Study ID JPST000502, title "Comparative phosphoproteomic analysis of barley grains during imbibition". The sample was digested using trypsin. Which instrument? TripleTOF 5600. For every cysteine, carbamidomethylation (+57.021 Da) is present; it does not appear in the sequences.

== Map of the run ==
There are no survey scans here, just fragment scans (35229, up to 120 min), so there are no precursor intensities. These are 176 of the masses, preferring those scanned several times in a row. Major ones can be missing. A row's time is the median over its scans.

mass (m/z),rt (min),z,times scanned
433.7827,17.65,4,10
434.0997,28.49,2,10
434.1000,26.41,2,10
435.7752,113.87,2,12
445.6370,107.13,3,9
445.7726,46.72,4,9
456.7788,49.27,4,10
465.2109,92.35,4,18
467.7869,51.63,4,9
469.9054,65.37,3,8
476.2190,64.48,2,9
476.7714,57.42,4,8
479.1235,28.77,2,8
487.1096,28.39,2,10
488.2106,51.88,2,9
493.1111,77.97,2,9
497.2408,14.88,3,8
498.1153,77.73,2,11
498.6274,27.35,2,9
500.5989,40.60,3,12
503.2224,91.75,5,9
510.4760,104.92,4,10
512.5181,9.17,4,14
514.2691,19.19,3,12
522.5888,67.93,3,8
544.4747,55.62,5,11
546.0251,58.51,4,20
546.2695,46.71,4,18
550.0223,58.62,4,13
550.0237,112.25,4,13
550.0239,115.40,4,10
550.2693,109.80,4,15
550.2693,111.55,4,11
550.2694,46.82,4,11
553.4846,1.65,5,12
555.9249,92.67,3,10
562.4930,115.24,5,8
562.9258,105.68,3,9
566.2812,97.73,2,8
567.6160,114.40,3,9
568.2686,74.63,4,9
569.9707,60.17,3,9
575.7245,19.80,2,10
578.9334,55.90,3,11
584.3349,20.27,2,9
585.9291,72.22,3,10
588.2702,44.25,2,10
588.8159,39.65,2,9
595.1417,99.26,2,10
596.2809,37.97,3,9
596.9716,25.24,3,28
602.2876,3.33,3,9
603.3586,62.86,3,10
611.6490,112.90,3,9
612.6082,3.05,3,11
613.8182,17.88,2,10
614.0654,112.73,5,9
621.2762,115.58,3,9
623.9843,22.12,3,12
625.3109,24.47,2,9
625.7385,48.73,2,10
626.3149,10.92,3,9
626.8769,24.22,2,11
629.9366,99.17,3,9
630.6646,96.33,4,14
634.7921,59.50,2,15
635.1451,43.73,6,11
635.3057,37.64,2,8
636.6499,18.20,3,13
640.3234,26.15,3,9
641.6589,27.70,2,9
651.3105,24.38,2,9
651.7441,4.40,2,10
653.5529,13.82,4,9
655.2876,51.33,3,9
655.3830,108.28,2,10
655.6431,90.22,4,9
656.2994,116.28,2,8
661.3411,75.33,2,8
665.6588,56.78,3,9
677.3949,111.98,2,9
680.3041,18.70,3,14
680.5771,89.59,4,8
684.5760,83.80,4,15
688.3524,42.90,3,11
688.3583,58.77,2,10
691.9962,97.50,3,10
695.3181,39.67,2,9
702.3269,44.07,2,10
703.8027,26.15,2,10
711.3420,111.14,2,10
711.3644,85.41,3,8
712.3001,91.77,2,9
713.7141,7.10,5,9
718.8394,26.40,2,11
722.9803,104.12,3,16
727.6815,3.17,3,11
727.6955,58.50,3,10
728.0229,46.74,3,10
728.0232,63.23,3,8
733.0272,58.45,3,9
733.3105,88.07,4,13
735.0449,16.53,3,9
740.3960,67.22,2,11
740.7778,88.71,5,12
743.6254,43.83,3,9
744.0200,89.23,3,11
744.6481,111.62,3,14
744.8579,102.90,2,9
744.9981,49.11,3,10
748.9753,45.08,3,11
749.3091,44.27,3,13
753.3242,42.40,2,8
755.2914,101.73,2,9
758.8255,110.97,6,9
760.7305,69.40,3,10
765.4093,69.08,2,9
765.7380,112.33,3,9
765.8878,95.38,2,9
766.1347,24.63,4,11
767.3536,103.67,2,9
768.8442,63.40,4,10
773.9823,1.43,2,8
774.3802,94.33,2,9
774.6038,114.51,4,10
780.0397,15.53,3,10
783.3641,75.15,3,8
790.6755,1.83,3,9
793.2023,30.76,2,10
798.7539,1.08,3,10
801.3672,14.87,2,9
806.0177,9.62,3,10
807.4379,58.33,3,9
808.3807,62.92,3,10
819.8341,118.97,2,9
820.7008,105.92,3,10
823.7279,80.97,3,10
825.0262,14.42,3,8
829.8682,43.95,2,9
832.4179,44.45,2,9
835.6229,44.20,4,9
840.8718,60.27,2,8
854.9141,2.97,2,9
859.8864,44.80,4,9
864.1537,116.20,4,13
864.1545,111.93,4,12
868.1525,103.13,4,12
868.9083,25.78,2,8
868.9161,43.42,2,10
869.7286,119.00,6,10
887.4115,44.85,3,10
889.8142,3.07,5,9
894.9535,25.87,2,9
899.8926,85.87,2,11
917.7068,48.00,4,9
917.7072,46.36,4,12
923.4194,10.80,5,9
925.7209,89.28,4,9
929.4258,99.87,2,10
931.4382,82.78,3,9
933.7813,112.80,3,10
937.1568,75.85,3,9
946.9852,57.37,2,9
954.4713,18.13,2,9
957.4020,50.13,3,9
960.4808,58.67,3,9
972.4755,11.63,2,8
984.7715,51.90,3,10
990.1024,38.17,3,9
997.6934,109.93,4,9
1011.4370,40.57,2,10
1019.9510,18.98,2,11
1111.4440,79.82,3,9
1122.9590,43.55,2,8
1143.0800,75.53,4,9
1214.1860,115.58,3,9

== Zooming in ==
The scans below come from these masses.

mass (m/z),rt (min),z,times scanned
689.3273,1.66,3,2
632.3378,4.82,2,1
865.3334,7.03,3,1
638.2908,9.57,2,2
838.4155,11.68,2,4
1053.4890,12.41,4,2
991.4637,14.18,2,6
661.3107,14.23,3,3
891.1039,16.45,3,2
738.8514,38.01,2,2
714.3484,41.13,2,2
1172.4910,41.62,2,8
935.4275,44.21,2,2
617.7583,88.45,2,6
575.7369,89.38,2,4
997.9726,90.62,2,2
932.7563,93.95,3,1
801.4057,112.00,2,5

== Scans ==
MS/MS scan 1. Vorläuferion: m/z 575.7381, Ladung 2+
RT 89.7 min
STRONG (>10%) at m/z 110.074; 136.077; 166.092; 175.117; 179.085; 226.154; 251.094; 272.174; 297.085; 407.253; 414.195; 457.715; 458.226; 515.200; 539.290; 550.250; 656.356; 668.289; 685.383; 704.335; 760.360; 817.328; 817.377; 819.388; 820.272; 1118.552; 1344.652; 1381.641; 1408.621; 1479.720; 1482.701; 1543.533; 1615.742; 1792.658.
Marked peaks: no ion series assigned
Assignment: not identified

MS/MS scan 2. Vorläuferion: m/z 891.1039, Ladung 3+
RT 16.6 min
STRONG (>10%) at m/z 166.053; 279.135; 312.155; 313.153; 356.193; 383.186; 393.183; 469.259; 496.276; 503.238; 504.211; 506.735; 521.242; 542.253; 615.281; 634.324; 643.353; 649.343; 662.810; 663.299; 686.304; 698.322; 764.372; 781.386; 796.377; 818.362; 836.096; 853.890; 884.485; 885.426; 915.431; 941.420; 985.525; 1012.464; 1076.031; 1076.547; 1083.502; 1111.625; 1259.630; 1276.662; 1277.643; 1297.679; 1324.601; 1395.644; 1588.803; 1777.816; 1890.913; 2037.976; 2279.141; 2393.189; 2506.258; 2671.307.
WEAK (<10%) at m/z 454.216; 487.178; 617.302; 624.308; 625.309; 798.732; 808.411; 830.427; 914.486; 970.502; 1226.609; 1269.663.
Marked peaks: y1 at 166.05 | y2 at 279.14 | internal-PVD at 312.16 | internal-APSG at 313.15 | internal-LQN at 356.19 | y3 at 393.18 | internal-PVDAL at 496.28 | y4-NH3 at 504.21 | b10 2+ at 506.74 | y4 at 521.24 | b11 2+ at 542.25 | y5-NH3 at 617.30 | y5 at 634.32 | b15-H3PO4 2+ at 649.34 | b14 2+ at 662.81 | b6 at 686.30 | b15 2+ at 698.32 | y6-NH3 at 764.37 | y6 at 781.39 | b17 2+ at 796.38 | b18 2+ at 853.89 | parent-NH3 3+ at 885.43 | b10-H3PO4 at 914.49 | b9 at 941.42 | b21-H3PO4 2+ at 970.50 | b11-H3PO4 at 985.53 | b10 at 1012.46 | b22 2+ at 1076.03 | b11 at 1083.50 | b14-H3PO4 at 1226.61 | y11-NH3 at 1259.63 | y11 at 1276.66 | b15-H3PO4 at 1297.68 | b14 at 1324.60 | b15 at 1395.64 | y15 at 1588.80 | b19 at 1777.82 | b20 at 1890.91 | b21 at 2037.98 | b23 at 2279.14 | b24 at 2393.19 | b25 at 2506.26 | parent at 2671.31
Assignment: APPS[+79.9663]PRPSAAAPSGAPVDALFLQNLM[+15.9949] (confidence 0.98)

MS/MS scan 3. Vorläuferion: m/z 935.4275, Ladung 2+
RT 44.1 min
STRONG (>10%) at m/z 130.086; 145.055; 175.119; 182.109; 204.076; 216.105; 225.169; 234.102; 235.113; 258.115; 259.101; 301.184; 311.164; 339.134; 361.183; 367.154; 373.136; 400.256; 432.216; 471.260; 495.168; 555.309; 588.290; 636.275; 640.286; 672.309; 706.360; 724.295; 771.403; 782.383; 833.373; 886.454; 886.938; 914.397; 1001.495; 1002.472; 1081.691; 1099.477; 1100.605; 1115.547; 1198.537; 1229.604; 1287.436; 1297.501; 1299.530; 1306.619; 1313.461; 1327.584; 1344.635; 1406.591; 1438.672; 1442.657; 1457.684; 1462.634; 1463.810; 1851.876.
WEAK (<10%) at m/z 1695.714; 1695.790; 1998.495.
Marked peaks: y1 at 175.12 | y3 at 361.18 | y4 at 432.22 | b7 at 672.31 | b8 at 771.40 | y17-H2O 2+ at 833.37 | parent-H3PO4 2+ at 886.45 | y11-H3PO4 at 1001.50 | b11 at 1002.47 | y11 at 1099.48 | b12 at 1115.55 | y12 at 1198.54 | y13-H3PO4 at 1229.60 | y13 at 1327.58 | y14-H3PO4 at 1344.64 | b15 at 1438.67 | b18 at 1695.71
Assignment: VSAGIDEVGSSIS[+79.9663]GVAGER (confidence 0.80) / VSAGIDEVGSS[+79.9663]ISGVAGER (confidence 0.05)
Positional isomers that this scan does not fully resolve.

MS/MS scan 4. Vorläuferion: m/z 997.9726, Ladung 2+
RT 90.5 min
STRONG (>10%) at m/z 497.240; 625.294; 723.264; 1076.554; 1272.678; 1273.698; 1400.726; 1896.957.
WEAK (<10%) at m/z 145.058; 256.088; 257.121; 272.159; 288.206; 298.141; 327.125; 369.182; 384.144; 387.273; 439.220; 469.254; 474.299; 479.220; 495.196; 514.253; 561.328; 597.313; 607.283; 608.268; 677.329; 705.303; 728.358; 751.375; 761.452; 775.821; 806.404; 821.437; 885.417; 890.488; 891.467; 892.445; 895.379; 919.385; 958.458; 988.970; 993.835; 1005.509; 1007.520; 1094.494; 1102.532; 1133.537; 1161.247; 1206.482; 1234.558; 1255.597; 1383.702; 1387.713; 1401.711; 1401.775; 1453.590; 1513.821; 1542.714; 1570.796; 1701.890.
Marked peaks: y2 at 288.21 | b4-H3PO4 at 327.13 | b5-H3PO4 at 384.14 | y3 at 387.27 | y4 at 474.30 | b6-H3PO4 at 497.24 | y5 at 561.33 | b7-H3PO4 at 625.29 | b7 at 723.26 | y7 at 761.45 | y8 at 890.49 | b10-H3PO4 at 892.45 | b9 at 919.39 | parent-H2O 2+ at 988.97 | y9 at 1005.51 | y10 at 1076.55 | y12 at 1272.68 | y13-NH3 at 1383.70 | y13 at 1400.73 | y14 at 1513.82
Assignment: AGS[+79.9663]EGLQPVADESLSSVIR (confidence 0.99)

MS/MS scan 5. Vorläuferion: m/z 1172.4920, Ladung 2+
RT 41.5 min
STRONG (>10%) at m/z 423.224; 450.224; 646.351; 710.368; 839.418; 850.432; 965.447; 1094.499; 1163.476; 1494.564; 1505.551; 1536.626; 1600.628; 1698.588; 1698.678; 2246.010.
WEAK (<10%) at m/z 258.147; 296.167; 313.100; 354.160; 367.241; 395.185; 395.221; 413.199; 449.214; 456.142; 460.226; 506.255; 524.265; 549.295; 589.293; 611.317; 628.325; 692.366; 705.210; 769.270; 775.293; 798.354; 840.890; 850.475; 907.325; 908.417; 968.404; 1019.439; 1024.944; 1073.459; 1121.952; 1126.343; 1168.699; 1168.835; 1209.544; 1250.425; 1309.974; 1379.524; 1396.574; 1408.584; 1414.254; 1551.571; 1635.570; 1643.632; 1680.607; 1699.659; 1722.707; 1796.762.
Marked peaks: internal-PPVE at 423.22 | y4 at 450.22 | b5-H2O at 506.26 | b5 at 524.27 | y5 at 549.30 | y6-H2O at 628.33 | y6 at 646.35 | b7-H2O at 692.37 | b7 at 710.37 | b8 at 839.42 | y8 at 850.43 | y9 at 965.45 | y19 2+ at 1073.46 | y10 at 1094.50 | y20 2+ at 1121.95 | parent-H2O 2+ at 1163.48 | y11 at 1209.54 | b12 at 1379.52 | b13-H3PO4 at 1396.57 | b13 at 1494.56 | y13 at 1505.55 | y14-H3PO4 at 1536.63 | b14 at 1551.57 | b15-H2O at 1680.61 | y16-H3PO4 at 1722.71 | b17-H3PO4 at 1796.76
Assignment: TPPVESVES[+79.9663]EDEDGFPVSESK (confidence 0.99)

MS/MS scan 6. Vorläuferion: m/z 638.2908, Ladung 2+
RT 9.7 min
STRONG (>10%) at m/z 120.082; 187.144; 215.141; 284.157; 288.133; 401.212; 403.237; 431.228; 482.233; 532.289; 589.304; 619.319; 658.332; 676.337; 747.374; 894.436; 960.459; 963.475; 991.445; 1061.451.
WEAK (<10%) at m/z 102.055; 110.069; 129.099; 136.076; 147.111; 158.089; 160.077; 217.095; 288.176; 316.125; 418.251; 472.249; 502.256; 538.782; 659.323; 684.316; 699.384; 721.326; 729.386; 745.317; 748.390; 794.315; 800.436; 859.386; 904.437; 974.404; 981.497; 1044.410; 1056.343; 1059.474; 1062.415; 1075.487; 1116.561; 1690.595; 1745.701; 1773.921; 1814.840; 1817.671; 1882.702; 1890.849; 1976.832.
Marked peaks: imm F at 120.08 | a2 at 187.14 | b2 at 215.14 | b3-H3PO4 at 284.16 | internal-GSNG at 316.13 | y4-NH3 at 401.21 | y4 at 418.25 | b4-H3PO4 at 431.23 | y10-H3PO4 2+ at 482.23 | y5 at 532.29 | y11-H3PO4 2+ at 538.78 | parent-H3PO4 2+ at 589.30 | y6 at 619.32 | y7-H2O at 658.33 | y7-NH3 at 659.32 | y7 at 676.34 | y8 at 747.37 | y9 at 894.44 | y10-H3PO4 at 963.48 | y10-NH3 at 1044.41 | y10 at 1061.45
Assignment: TLS[+79.9663]FAGSNGVSR (confidence 0.99)

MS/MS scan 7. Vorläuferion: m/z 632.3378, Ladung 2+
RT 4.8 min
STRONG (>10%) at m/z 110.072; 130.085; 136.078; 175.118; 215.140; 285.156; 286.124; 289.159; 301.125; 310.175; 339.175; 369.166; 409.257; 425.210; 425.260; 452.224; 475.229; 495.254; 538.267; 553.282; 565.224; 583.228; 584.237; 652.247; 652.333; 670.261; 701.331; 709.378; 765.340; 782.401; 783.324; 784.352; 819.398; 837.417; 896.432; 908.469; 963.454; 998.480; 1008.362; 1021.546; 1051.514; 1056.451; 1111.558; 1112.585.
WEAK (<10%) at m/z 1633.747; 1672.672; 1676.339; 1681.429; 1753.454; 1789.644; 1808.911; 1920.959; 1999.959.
Marked peaks: imm Y at 136.08 | y1 at 175.12 | a2 at 215.14 | internal-QGV at 285.16 | y3 at 425.21 | y4 at 553.28 | y5 at 652.33 | y7-H2O at 819.40 | y7 at 837.42 | y8 at 908.47 | y9 at 1021.55
Assignment: ELLAQGVQYSR (confidence 0.99)

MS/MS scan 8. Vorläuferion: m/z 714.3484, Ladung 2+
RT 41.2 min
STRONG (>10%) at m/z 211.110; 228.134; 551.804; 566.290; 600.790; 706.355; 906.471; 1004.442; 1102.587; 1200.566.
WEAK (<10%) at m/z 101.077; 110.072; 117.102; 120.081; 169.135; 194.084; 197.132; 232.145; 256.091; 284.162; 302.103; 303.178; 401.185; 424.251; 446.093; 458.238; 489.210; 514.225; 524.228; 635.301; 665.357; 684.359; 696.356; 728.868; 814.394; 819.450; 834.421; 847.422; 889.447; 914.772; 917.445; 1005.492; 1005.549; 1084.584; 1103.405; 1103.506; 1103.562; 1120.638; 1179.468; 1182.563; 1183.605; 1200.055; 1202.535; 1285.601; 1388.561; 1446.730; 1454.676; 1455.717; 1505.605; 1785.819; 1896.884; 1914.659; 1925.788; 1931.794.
Marked peaks: imm F at 120.08 | b2-NH3 at 211.11 | b2 at 228.13 | internal-PVS at 284.16 | b4 at 424.25 | y11-H3PO4 2+ at 551.80 | y5 at 566.29 | y11 2+ at 600.79 | parent-H3PO4 2+ at 665.36 | y7-H3PO4 at 706.36 | y9-H3PO4 at 906.47 | y9 at 1004.44 | y10-H3PO4 at 1005.55 | y11-H3PO4 at 1102.59 | y10 at 1103.51 | y11-H2O at 1182.56 | b12-H3PO4 at 1183.61 | y11 at 1200.57
Assignment: VQPVSLAS[+79.9663]FNSAK (confidence 0.90) / VQPVSLASFNS[+79.9663]AK (confidence 0.05)
Positional isomers that this scan does not fully resolve.

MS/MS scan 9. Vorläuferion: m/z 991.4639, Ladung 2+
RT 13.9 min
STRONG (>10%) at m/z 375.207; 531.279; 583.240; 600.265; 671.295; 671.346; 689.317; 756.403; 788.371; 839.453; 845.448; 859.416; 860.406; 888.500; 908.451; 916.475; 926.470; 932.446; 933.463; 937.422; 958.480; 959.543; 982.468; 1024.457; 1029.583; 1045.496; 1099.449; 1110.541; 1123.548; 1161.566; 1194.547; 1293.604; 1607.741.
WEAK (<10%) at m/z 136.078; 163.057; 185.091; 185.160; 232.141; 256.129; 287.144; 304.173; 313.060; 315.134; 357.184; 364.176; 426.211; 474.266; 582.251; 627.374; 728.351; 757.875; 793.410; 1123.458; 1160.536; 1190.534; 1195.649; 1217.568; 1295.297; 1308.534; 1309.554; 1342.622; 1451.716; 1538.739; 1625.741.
Marked peaks: b2 at 185.09 | b3 at 256.13 | y3-H2O at 357.18 | y4 at 474.27 | y5 at 531.28 | b7-H2O at 600.27 | b8-H2O at 671.30 | b8 at 689.32 | y7 at 756.40 | b9 at 788.37 | y8-H3PO4 at 839.45 | b10 at 859.42 | y9-H3PO4 at 926.47 | y8 at 937.42 | b11 at 958.48 | parent-H2O 2+ at 982.47 | y9 at 1024.46 | b12 at 1045.50 | y11 at 1194.55 | y12-H3PO4 at 1195.65 | y12 at 1293.60 | y14 at 1451.72 | y15 at 1538.74 | b17 at 1607.74 | y16 at 1625.74
Assignment: [+42.0106]-AAATSSSAVAVST[+79.9663]PQGVAER (confidence 0.95) / [+42.0106]-AAATSSSAVAVS[+79.9663]TPQGVAER (confidence 0.05)
Positional isomers that this scan does not fully resolve.

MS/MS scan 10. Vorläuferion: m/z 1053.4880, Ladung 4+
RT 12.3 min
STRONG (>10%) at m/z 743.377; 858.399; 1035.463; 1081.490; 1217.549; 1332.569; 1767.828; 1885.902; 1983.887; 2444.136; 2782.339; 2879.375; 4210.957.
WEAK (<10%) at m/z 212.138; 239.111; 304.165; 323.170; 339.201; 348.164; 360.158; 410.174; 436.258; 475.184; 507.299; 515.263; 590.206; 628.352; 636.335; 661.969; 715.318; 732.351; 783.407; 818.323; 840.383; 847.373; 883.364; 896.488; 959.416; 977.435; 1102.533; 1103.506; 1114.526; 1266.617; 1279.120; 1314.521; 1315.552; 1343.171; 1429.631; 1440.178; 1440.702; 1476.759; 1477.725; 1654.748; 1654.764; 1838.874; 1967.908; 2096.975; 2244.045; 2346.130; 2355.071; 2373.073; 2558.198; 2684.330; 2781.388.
Marked peaks: b2 at 239.11 | y2 at 304.17 | internal-PPQ at 323.17 | internal-PQL at 339.20 | internal-DPF at 360.16 | internal-PPQL at 436.26 | internal-DDPF at 475.18 | b4 at 515.26 | b5 at 628.35 | internal-PPQLAE at 636.34 | y17 3+ at 661.97 | b12 2+ at 715.32 | y6 at 732.35 | b6 at 743.38 | b7-H2O at 840.38 | y7 at 847.37 | b7 at 858.40 | y9 at 1081.49 | b9 at 1102.53 | b19 2+ at 1114.53 | b10 at 1217.55 | y11 at 1266.62 | y22 2+ at 1279.12 | b11 at 1332.57 | b12 at 1429.63 | y25 2+ at 1440.18 | y13 at 1476.76 | b14 at 1654.75 | b15 at 1767.83 | b16 at 1838.87 | y17-H3PO4 at 1885.90 | b17 at 1967.91 | y17 at 1983.89 | y18 at 2096.98 | y19 at 2244.05 | y21-H3PO4 at 2346.13 | y20-H2O at 2355.07 | y20 at 2373.07 | y21 at 2444.14 | y24-H3PO4 at 2684.33 | y25-H3PO4 at 2781.39 | y24 at 2782.34 | y25 at 2879.38 | parent at 4210.96
Assignment: HTYILDDPFDDPPQLAEFIPENS[+79.9663]PLGKPHDEVAEER (confidence 0.99)

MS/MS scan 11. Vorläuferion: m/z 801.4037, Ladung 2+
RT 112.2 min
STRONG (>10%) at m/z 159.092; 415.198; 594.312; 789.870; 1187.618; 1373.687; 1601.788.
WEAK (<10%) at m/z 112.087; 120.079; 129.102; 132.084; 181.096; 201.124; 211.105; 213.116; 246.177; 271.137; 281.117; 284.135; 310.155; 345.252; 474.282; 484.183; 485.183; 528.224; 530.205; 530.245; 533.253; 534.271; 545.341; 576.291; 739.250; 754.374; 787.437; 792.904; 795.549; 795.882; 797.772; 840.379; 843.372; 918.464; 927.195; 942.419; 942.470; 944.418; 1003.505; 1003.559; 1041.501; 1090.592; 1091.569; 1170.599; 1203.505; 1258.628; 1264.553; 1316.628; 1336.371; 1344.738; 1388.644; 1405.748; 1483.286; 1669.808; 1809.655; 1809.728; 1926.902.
Marked peaks: y1-H2O at 129.10 | imm W at 159.09 | a2 at 201.12 | b2-H2O at 211.11 | y2 at 246.18 | y3 at 345.25 | b3 at 415.20 | y11 2+ at 594.31 | parent-NH3 2+ at 792.90 | b8 at 944.42 | y11-NH3 at 1170.60 | y11 at 1187.62 | y12 at 1373.69
Assignment: DIWPSTDEIAEVVK (confidence 0.90)

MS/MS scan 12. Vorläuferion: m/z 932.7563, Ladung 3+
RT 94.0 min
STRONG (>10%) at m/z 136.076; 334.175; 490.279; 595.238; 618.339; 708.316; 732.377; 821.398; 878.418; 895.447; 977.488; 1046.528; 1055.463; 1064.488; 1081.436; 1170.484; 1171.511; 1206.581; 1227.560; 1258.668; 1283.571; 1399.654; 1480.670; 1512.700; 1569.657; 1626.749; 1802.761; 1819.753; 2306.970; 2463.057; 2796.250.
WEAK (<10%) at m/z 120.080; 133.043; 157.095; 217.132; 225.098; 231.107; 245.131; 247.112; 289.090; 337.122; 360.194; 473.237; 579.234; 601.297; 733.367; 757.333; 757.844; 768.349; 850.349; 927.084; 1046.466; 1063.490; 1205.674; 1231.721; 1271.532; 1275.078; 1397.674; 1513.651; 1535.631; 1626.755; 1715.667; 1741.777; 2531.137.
Marked peaks: imm F at 120.08 | imm C(cam) at 133.04 | imm Y at 136.08 | internal-GV at 157.10 | y3 at 334.18 | y4 at 490.28 | b4 at 595.24 | y5 at 618.34 | b5 at 708.32 | y6 at 732.38 | b13 2+ at 757.33 | b6 at 821.40 | b7 at 878.42 | y7 at 895.45 | parent-NH3 3+ at 927.08 | b8 at 977.49 | b9-H2O at 1046.53 | y8 at 1055.46 | b18-NH3 2+ at 1081.44 | y9 at 1170.48 | b10 at 1227.56 | y10 at 1283.57 | b12 at 1399.65 | b13 at 1513.65 | y13 at 1569.66 | b14 at 1626.76 | b15 at 1741.78 | y15-NH3 at 1802.76 | y15 at 1819.75 | b19 at 2306.97 | b20 at 2463.06 | parent at 2796.25
Assignment: RYCDLLGVSYGDNLDCYNQRPFA (confidence 0.99)

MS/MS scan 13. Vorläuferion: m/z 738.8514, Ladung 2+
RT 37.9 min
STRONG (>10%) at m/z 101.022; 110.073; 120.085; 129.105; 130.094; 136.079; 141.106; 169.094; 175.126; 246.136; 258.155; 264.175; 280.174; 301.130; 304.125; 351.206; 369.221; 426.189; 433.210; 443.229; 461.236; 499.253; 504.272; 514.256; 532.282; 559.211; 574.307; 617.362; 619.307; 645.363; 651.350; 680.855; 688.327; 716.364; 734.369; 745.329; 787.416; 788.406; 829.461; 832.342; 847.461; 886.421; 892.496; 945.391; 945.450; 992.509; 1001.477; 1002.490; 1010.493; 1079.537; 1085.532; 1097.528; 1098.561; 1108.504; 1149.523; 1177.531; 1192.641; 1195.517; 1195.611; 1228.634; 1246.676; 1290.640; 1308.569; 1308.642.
Marked peaks: b3-H2O at 264.18 | b4-H2O at 351.21 | b4 at 369.22 | y5-H3PO4 at 461.24 | b5-H2O at 514.26 | b5 at 532.28 | y5 at 559.21 | b6 at 645.36 | y8-H3PO4 at 734.37 | y8 at 832.34 | y9-H3PO4 at 847.46 | y11-H3PO4 at 1097.53 | y10 at 1108.50 | y11-H2O at 1177.53 | y11 at 1195.52
Assignment: APISYLSSVSSAS[+79.9663]K (confidence 0.65) / APISYLSSVSS[+79.9663]ASK (confidence 0.15) / APISYLSSVS[+79.9663]SASK (confidence 0.10)
Positional isomers that this scan does not fully resolve.

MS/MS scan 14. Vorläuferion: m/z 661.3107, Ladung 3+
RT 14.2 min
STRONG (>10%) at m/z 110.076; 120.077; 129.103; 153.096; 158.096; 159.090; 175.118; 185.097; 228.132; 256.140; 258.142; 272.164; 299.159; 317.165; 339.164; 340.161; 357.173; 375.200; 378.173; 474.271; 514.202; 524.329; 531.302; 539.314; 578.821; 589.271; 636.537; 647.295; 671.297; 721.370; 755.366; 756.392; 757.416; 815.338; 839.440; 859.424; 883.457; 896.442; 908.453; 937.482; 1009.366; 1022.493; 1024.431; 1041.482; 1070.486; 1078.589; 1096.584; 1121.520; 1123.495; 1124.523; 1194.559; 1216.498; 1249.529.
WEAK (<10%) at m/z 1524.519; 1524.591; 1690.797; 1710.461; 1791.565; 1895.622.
Same neutral mass as scan 9, at another charge and at about the same time. Recurring here: that scan's b10, y4, y7 and y11.
Marked peaks: y1 at 175.12 | a3 at 228.13 | internal-SAV at 258.14 | b4-H2O at 339.16 | b4 at 357.17 | y3 at 375.20 | y4 at 474.27 | y11-NH3 2+ at 589.27 | b8-H2O at 671.30 | y7 at 756.39 | y8-H3PO4 at 839.44 | b10 at 859.42 | y9 at 1024.43 | y11-H3PO4 at 1096.58 | y10 at 1123.50 | y11 at 1194.56
Assignment: [+42.0106]-AAATSSSAVAVST[+79.9663]PQGVAER (confidence 0.80) / [+42.0106]-AAATSSSAVAVS[+79.9663]TPQGVAER (confidence 0.10)
Positional isomers that this scan does not fully resolve.

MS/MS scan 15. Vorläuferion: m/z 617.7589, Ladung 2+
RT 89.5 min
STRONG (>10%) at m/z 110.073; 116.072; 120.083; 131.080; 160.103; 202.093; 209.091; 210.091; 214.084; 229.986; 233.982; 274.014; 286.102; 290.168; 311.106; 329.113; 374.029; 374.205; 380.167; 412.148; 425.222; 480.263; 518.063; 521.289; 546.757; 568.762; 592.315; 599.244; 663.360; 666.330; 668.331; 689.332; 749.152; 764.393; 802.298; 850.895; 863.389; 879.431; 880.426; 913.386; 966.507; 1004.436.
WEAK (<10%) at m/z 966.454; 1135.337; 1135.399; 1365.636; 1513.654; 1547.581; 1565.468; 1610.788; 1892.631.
Marked peaks: imm F at 120.08 | y5 at 521.29 | parent-H3PO4 2+ at 568.76 | y6 at 592.32 | y7 at 663.36 | y8 at 764.39 | y9 at 879.43 | y10 at 966.45
Assignment: TS[+79.9663]SDTAAFAGAR (confidence 0.55) / T[+79.9663]SSDTAAFAGAR (confidence 0.40)
Positional isomers that this scan does not fully resolve.

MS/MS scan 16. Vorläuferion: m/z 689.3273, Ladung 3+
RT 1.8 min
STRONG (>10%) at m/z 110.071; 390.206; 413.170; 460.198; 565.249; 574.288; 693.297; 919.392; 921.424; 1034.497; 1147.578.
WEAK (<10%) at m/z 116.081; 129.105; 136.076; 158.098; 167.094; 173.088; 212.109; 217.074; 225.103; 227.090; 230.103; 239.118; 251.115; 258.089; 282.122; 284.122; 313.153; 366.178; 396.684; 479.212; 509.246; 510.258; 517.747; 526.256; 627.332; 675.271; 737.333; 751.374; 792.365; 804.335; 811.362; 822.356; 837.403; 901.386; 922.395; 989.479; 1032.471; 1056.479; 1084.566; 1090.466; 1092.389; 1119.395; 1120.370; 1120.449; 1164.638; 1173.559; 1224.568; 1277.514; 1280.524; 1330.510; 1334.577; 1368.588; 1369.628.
Marked peaks: imm H at 110.07 | b3 at 282.12 | internal-PGE at 284.12 | b8 2+ at 396.68 | y9 2+ at 460.20 | b5 at 509.25 | b10 2+ at 517.75 | y5 at 565.25 | b11 2+ at 574.29 | y7 at 693.30 | b15 2+ at 751.37 | b8 at 792.37 | y8-H2O at 804.34 | y8 at 822.36 | y9-H2O at 901.39 | y9 at 919.39 | b9 at 921.42 | y10 at 1032.47 | b10 at 1034.50 | b11 at 1147.58
Assignment: SHGVQPGEELLPEGASCGNK (confidence 0.90)

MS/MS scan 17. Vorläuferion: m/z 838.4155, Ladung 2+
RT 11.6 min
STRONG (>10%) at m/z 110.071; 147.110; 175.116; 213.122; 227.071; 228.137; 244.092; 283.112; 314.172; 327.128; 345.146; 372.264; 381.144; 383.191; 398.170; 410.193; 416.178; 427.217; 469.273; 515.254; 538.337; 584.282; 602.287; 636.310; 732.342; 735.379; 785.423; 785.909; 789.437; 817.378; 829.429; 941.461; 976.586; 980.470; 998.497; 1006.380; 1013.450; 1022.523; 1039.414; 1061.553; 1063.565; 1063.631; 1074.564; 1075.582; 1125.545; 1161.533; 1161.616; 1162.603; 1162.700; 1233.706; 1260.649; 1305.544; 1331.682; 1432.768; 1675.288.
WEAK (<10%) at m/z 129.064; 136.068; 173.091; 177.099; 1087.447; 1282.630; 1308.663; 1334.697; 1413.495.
Marked peaks: y1 at 147.11 | internal-TA at 173.09 | b2-NH3 at 227.07 | b2 at 244.09 | b3-H2O at 327.13 | b3 at 345.15 | y3 at 372.26 | b4-H2O at 398.17 | b4 at 416.18 | internal-SPLE at 427.22 | b5 at 515.25 | y5-H3PO4 at 538.34 | b6 at 602.29 | y5 at 636.31 | y6 at 735.38 | parent-H3PO4 2+ at 789.44 | parent-H2O 2+ at 829.43 | b9 at 941.46 | y9-H3PO4 at 976.59 | b10-H2O at 1022.52 | y10-H3PO4 at 1063.63 | y9 at 1074.56 | y11-H3PO4 at 1162.70 | y12-H3PO4 at 1233.71 | y11 at 1260.65 | y12 at 1331.68 | y13 at 1432.77
Assignment: DQTAVSPLEVPS[+79.9663]PKK (confidence 0.99)

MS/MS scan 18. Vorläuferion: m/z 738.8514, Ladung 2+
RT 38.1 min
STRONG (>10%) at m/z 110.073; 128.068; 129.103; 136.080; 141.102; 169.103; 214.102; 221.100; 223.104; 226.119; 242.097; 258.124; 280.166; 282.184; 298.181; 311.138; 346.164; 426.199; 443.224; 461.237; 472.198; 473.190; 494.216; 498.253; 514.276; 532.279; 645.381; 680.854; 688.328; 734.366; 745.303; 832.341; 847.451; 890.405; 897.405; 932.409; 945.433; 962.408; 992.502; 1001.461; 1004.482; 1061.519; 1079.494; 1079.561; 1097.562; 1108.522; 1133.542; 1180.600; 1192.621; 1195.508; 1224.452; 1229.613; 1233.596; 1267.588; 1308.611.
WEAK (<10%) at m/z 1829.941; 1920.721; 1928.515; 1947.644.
Marked peaks: y1-H2O at 129.10 | a2 at 141.10 | b3 at 282.18 | y5-H3PO4 at 461.24 | b5-H2O at 514.28 | b5 at 532.28 | y8-H3PO4 at 734.37 | y7 at 745.30 | y8 at 832.34 | y9-H3PO4 at 847.45 | y9 at 945.43 | y11-H3PO4 at 1097.56 | y11 at 1195.51 | y12 at 1308.61
Assignment: APISYLSSVSSAS[+79.9663]K (confidence 0.50) / APISYLSSVSS[+79.9663]ASK (confidence 0.20) / APISYLSSVS[+79.9663]SASK (confidence 0.20)
Positional isomers that this scan does not fully resolve.

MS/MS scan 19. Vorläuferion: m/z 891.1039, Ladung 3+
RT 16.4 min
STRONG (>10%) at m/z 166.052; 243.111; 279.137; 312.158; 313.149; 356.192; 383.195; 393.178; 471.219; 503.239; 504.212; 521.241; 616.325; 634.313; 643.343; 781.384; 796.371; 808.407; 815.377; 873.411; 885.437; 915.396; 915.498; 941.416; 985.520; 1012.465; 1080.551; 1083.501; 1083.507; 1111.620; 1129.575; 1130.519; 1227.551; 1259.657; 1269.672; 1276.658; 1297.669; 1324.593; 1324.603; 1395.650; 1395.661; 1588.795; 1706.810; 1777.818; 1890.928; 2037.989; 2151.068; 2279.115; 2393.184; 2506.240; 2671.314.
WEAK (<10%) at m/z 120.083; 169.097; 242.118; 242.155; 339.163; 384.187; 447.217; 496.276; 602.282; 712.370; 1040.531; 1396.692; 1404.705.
Same precursor as scan 2 and at about the same time. The peaks in common include that scan's y1, y2, y3, y4, y5, y6, y11 and y15.
Marked peaks: imm F at 120.08 | y1 at 166.05 | b2 at 169.10 | internal-QN at 243.11 | y2 at 279.14 | internal-PVD at 312.16 | internal-APSG at 313.15 | internal-LQN at 356.19 | internal-APVD at 383.20 | y3 at 393.18 | b9 2+ at 471.22 | internal-PVDAL at 496.28 | y4-NH3 at 504.21 | y4 at 521.24 | y5 at 634.31 | internal-PVDALF at 643.34 | y6 at 781.38 | b17 2+ at 796.37 | parent-NH3 3+ at 885.44 | b9 at 941.42 | b11-H3PO4 at 985.52 | b10 at 1012.47 | y9 at 1080.55 | b11 at 1083.50 | y11-NH3 at 1259.66 | y11 at 1276.66 | b15-H3PO4 at 1297.67 | b14 at 1324.60 | b15 at 1395.65 | y13 at 1404.71 | y15 at 1588.80 | b18 at 1706.81 | b19 at 1777.82 | b20 at 1890.93 | b21 at 2037.99 | b22 at 2151.07 | b23 at 2279.12 | b24 at 2393.18 | b25 at 2506.24
Assignment: APPS[+79.9663]PRPSAAAPSGAPVDALFLQNLM[+15.9949] (confidence 0.85) / APPSPRPS[+79.9663]AAAPSGAPVDALFLQNLM[+15.9949] (confidence 0.15)
Positional isomers that this scan does not fully resolve.

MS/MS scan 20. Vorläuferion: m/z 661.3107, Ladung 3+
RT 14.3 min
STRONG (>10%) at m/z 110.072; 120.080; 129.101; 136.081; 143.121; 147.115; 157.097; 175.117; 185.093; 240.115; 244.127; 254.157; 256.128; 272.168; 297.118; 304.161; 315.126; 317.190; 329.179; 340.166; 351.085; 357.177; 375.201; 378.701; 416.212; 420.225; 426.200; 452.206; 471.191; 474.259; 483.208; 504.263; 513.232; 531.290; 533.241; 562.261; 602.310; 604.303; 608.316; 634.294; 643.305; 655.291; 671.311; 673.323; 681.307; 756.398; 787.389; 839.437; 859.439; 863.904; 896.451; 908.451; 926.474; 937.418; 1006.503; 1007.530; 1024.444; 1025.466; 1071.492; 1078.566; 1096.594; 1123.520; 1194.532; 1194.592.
Same neutral mass as scan 9, at another charge and at about the same time. Shared peaks include scan 9's b2, b3, y4, y5, y7, y8, y9 and y11.
Marked peaks: a2 at 157.10 | y1 at 175.12 | b2 at 185.09 | internal-AAT at 244.13 | b3 at 256.13 | y2 at 304.16 | a4 at 329.18 | b4 at 357.18 | y3 at 375.20 | y7 2+ at 378.70 | y8-H3PO4 2+ at 420.23 | b5-H2O at 426.20 | y4 at 474.26 | b6-H2O at 513.23 | y5 at 531.29 | y10 2+ at 562.26 | b8-H2O at 671.31 | y7 at 756.40 | y8-H3PO4 at 839.44 | y17 2+ at 863.90 | y9-H3PO4 at 926.47 | y8 at 937.42 | y9 at 1024.44 | y11-H3PO4 at 1096.59 | y10 at 1123.52 | y11 at 1194.53
Assignment: [+42.0106]-AAATSSSAVAVST[+79.9663]PQGVAER (confidence 0.98)

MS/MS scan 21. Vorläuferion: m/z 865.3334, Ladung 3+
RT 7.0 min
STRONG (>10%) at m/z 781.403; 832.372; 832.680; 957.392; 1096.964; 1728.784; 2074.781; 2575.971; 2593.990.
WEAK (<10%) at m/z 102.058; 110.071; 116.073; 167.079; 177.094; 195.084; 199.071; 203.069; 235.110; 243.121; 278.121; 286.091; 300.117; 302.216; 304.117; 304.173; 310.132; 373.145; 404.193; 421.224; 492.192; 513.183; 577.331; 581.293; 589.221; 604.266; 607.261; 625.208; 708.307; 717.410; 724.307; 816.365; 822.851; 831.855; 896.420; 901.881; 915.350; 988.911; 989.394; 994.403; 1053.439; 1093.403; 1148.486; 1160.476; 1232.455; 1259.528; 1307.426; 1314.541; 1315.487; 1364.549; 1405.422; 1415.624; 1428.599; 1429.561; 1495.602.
Marked peaks: imm H at 110.07 | b2 at 203.07 | b3 at 304.12 | y3-NH3 at 404.19 | y3 at 421.22 | b6-H2O at 589.22 | y7-CH4SO at 717.41 | y7 at 781.40 | y14-H2O 2+ at 822.85 | y14 2+ at 831.86 | parent-H3PO4 3+ at 832.68 | y8 at 896.42 | y16-H3PO4 2+ at 901.88 | y15 2+ at 915.35 | y18-H3PO4 2+ at 988.91 | y17 2+ at 994.40 | y19-H3PO4 2+ at 1053.44 | y19-H2O 2+ at 1093.40 | y20-H3PO4 2+ at 1096.96 | y11 at 1314.54 | y12 at 1428.60 | y18 at 2074.78 | parent at 2593.99
Assignment: SDTSESSAS[+79.9663]PHNEECDGFGVVM[+15.9949]R (confidence 0.98)

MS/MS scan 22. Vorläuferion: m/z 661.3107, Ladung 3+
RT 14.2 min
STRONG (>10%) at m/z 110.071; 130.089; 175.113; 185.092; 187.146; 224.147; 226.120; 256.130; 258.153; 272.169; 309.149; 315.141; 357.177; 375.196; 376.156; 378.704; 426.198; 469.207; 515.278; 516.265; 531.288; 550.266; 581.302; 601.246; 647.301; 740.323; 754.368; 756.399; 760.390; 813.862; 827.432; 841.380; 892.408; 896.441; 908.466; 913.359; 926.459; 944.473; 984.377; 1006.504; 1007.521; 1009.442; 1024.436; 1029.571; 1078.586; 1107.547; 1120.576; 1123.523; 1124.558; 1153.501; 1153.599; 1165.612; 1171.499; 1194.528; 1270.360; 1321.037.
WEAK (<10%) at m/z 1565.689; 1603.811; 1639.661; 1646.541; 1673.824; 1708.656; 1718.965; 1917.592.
The same precursor as scan 20 and at about the same time. The peaks in common include that scan's b4, y3, y5, y7, y7 2+, y9, y10 and y11.
Marked peaks: b2 at 185.09 | b3 at 256.13 | b4 at 357.18 | y3 at 375.20 | y7 2+ at 378.70 | b5-H2O at 426.20 | y8 2+ at 469.21 | y5 at 531.29 | y12 2+ at 647.30 | y7 at 756.40 | y9-H3PO4 at 926.46 | y9 at 1024.44 | y10 at 1123.52 | y11 at 1194.53
Assignment: [+42.0106]-AAATSSSAVAVST[+79.9663]PQGVAER (confidence 0.90)

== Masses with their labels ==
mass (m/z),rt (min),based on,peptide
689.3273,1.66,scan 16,SHGVQPGEELLPEGASCGNK
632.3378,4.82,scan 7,ELLAQGVQYSR
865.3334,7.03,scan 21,SDTSESSAS[+79.9663]PHNEECDGFGVVM[+15.9949]R
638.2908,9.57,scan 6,TLS[+79.9663]FAGSNGVSR
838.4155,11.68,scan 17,DQTAVSPLEVPS[+79.9663]PKK
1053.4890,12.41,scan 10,HTYILDDPFDDPPQLAEFIPENS[+79.9663]PLGKPHDEVAEER
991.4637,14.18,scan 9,[+42.0106]-AAATSSSAVAVST[+79.9663]PQGVAER (site uncertain)
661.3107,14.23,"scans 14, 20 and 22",[+42.0106]-AAATSSSAVAVST[+79.9663]PQGVAER
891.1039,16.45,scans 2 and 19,APPS[+79.9663]PRPSAAAPSGAPVDALFLQNLM[+15.9949]
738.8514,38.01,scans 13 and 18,APISYLSSVSSAS[+79.9663]K (site uncertain)
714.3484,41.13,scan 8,VQPVSLAS[+79.9663]FNSAK (site uncertain)
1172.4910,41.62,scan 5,TPPVESVES[+79.9663]EDEDGFPVSESK
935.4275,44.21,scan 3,VSAGIDEVGSSIS[+79.9663]GVAGER (site uncertain)
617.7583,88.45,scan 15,TS[+79.9663]SDTAAFAGAR (site uncertain)
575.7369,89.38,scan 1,unknown
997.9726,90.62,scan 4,AGS[+79.9663]EGLQPVADESLSSVIR
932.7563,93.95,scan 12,RYCDLLGVSYGDNLDCYNQRPFA
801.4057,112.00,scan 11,DIWPSTDEIAEVVK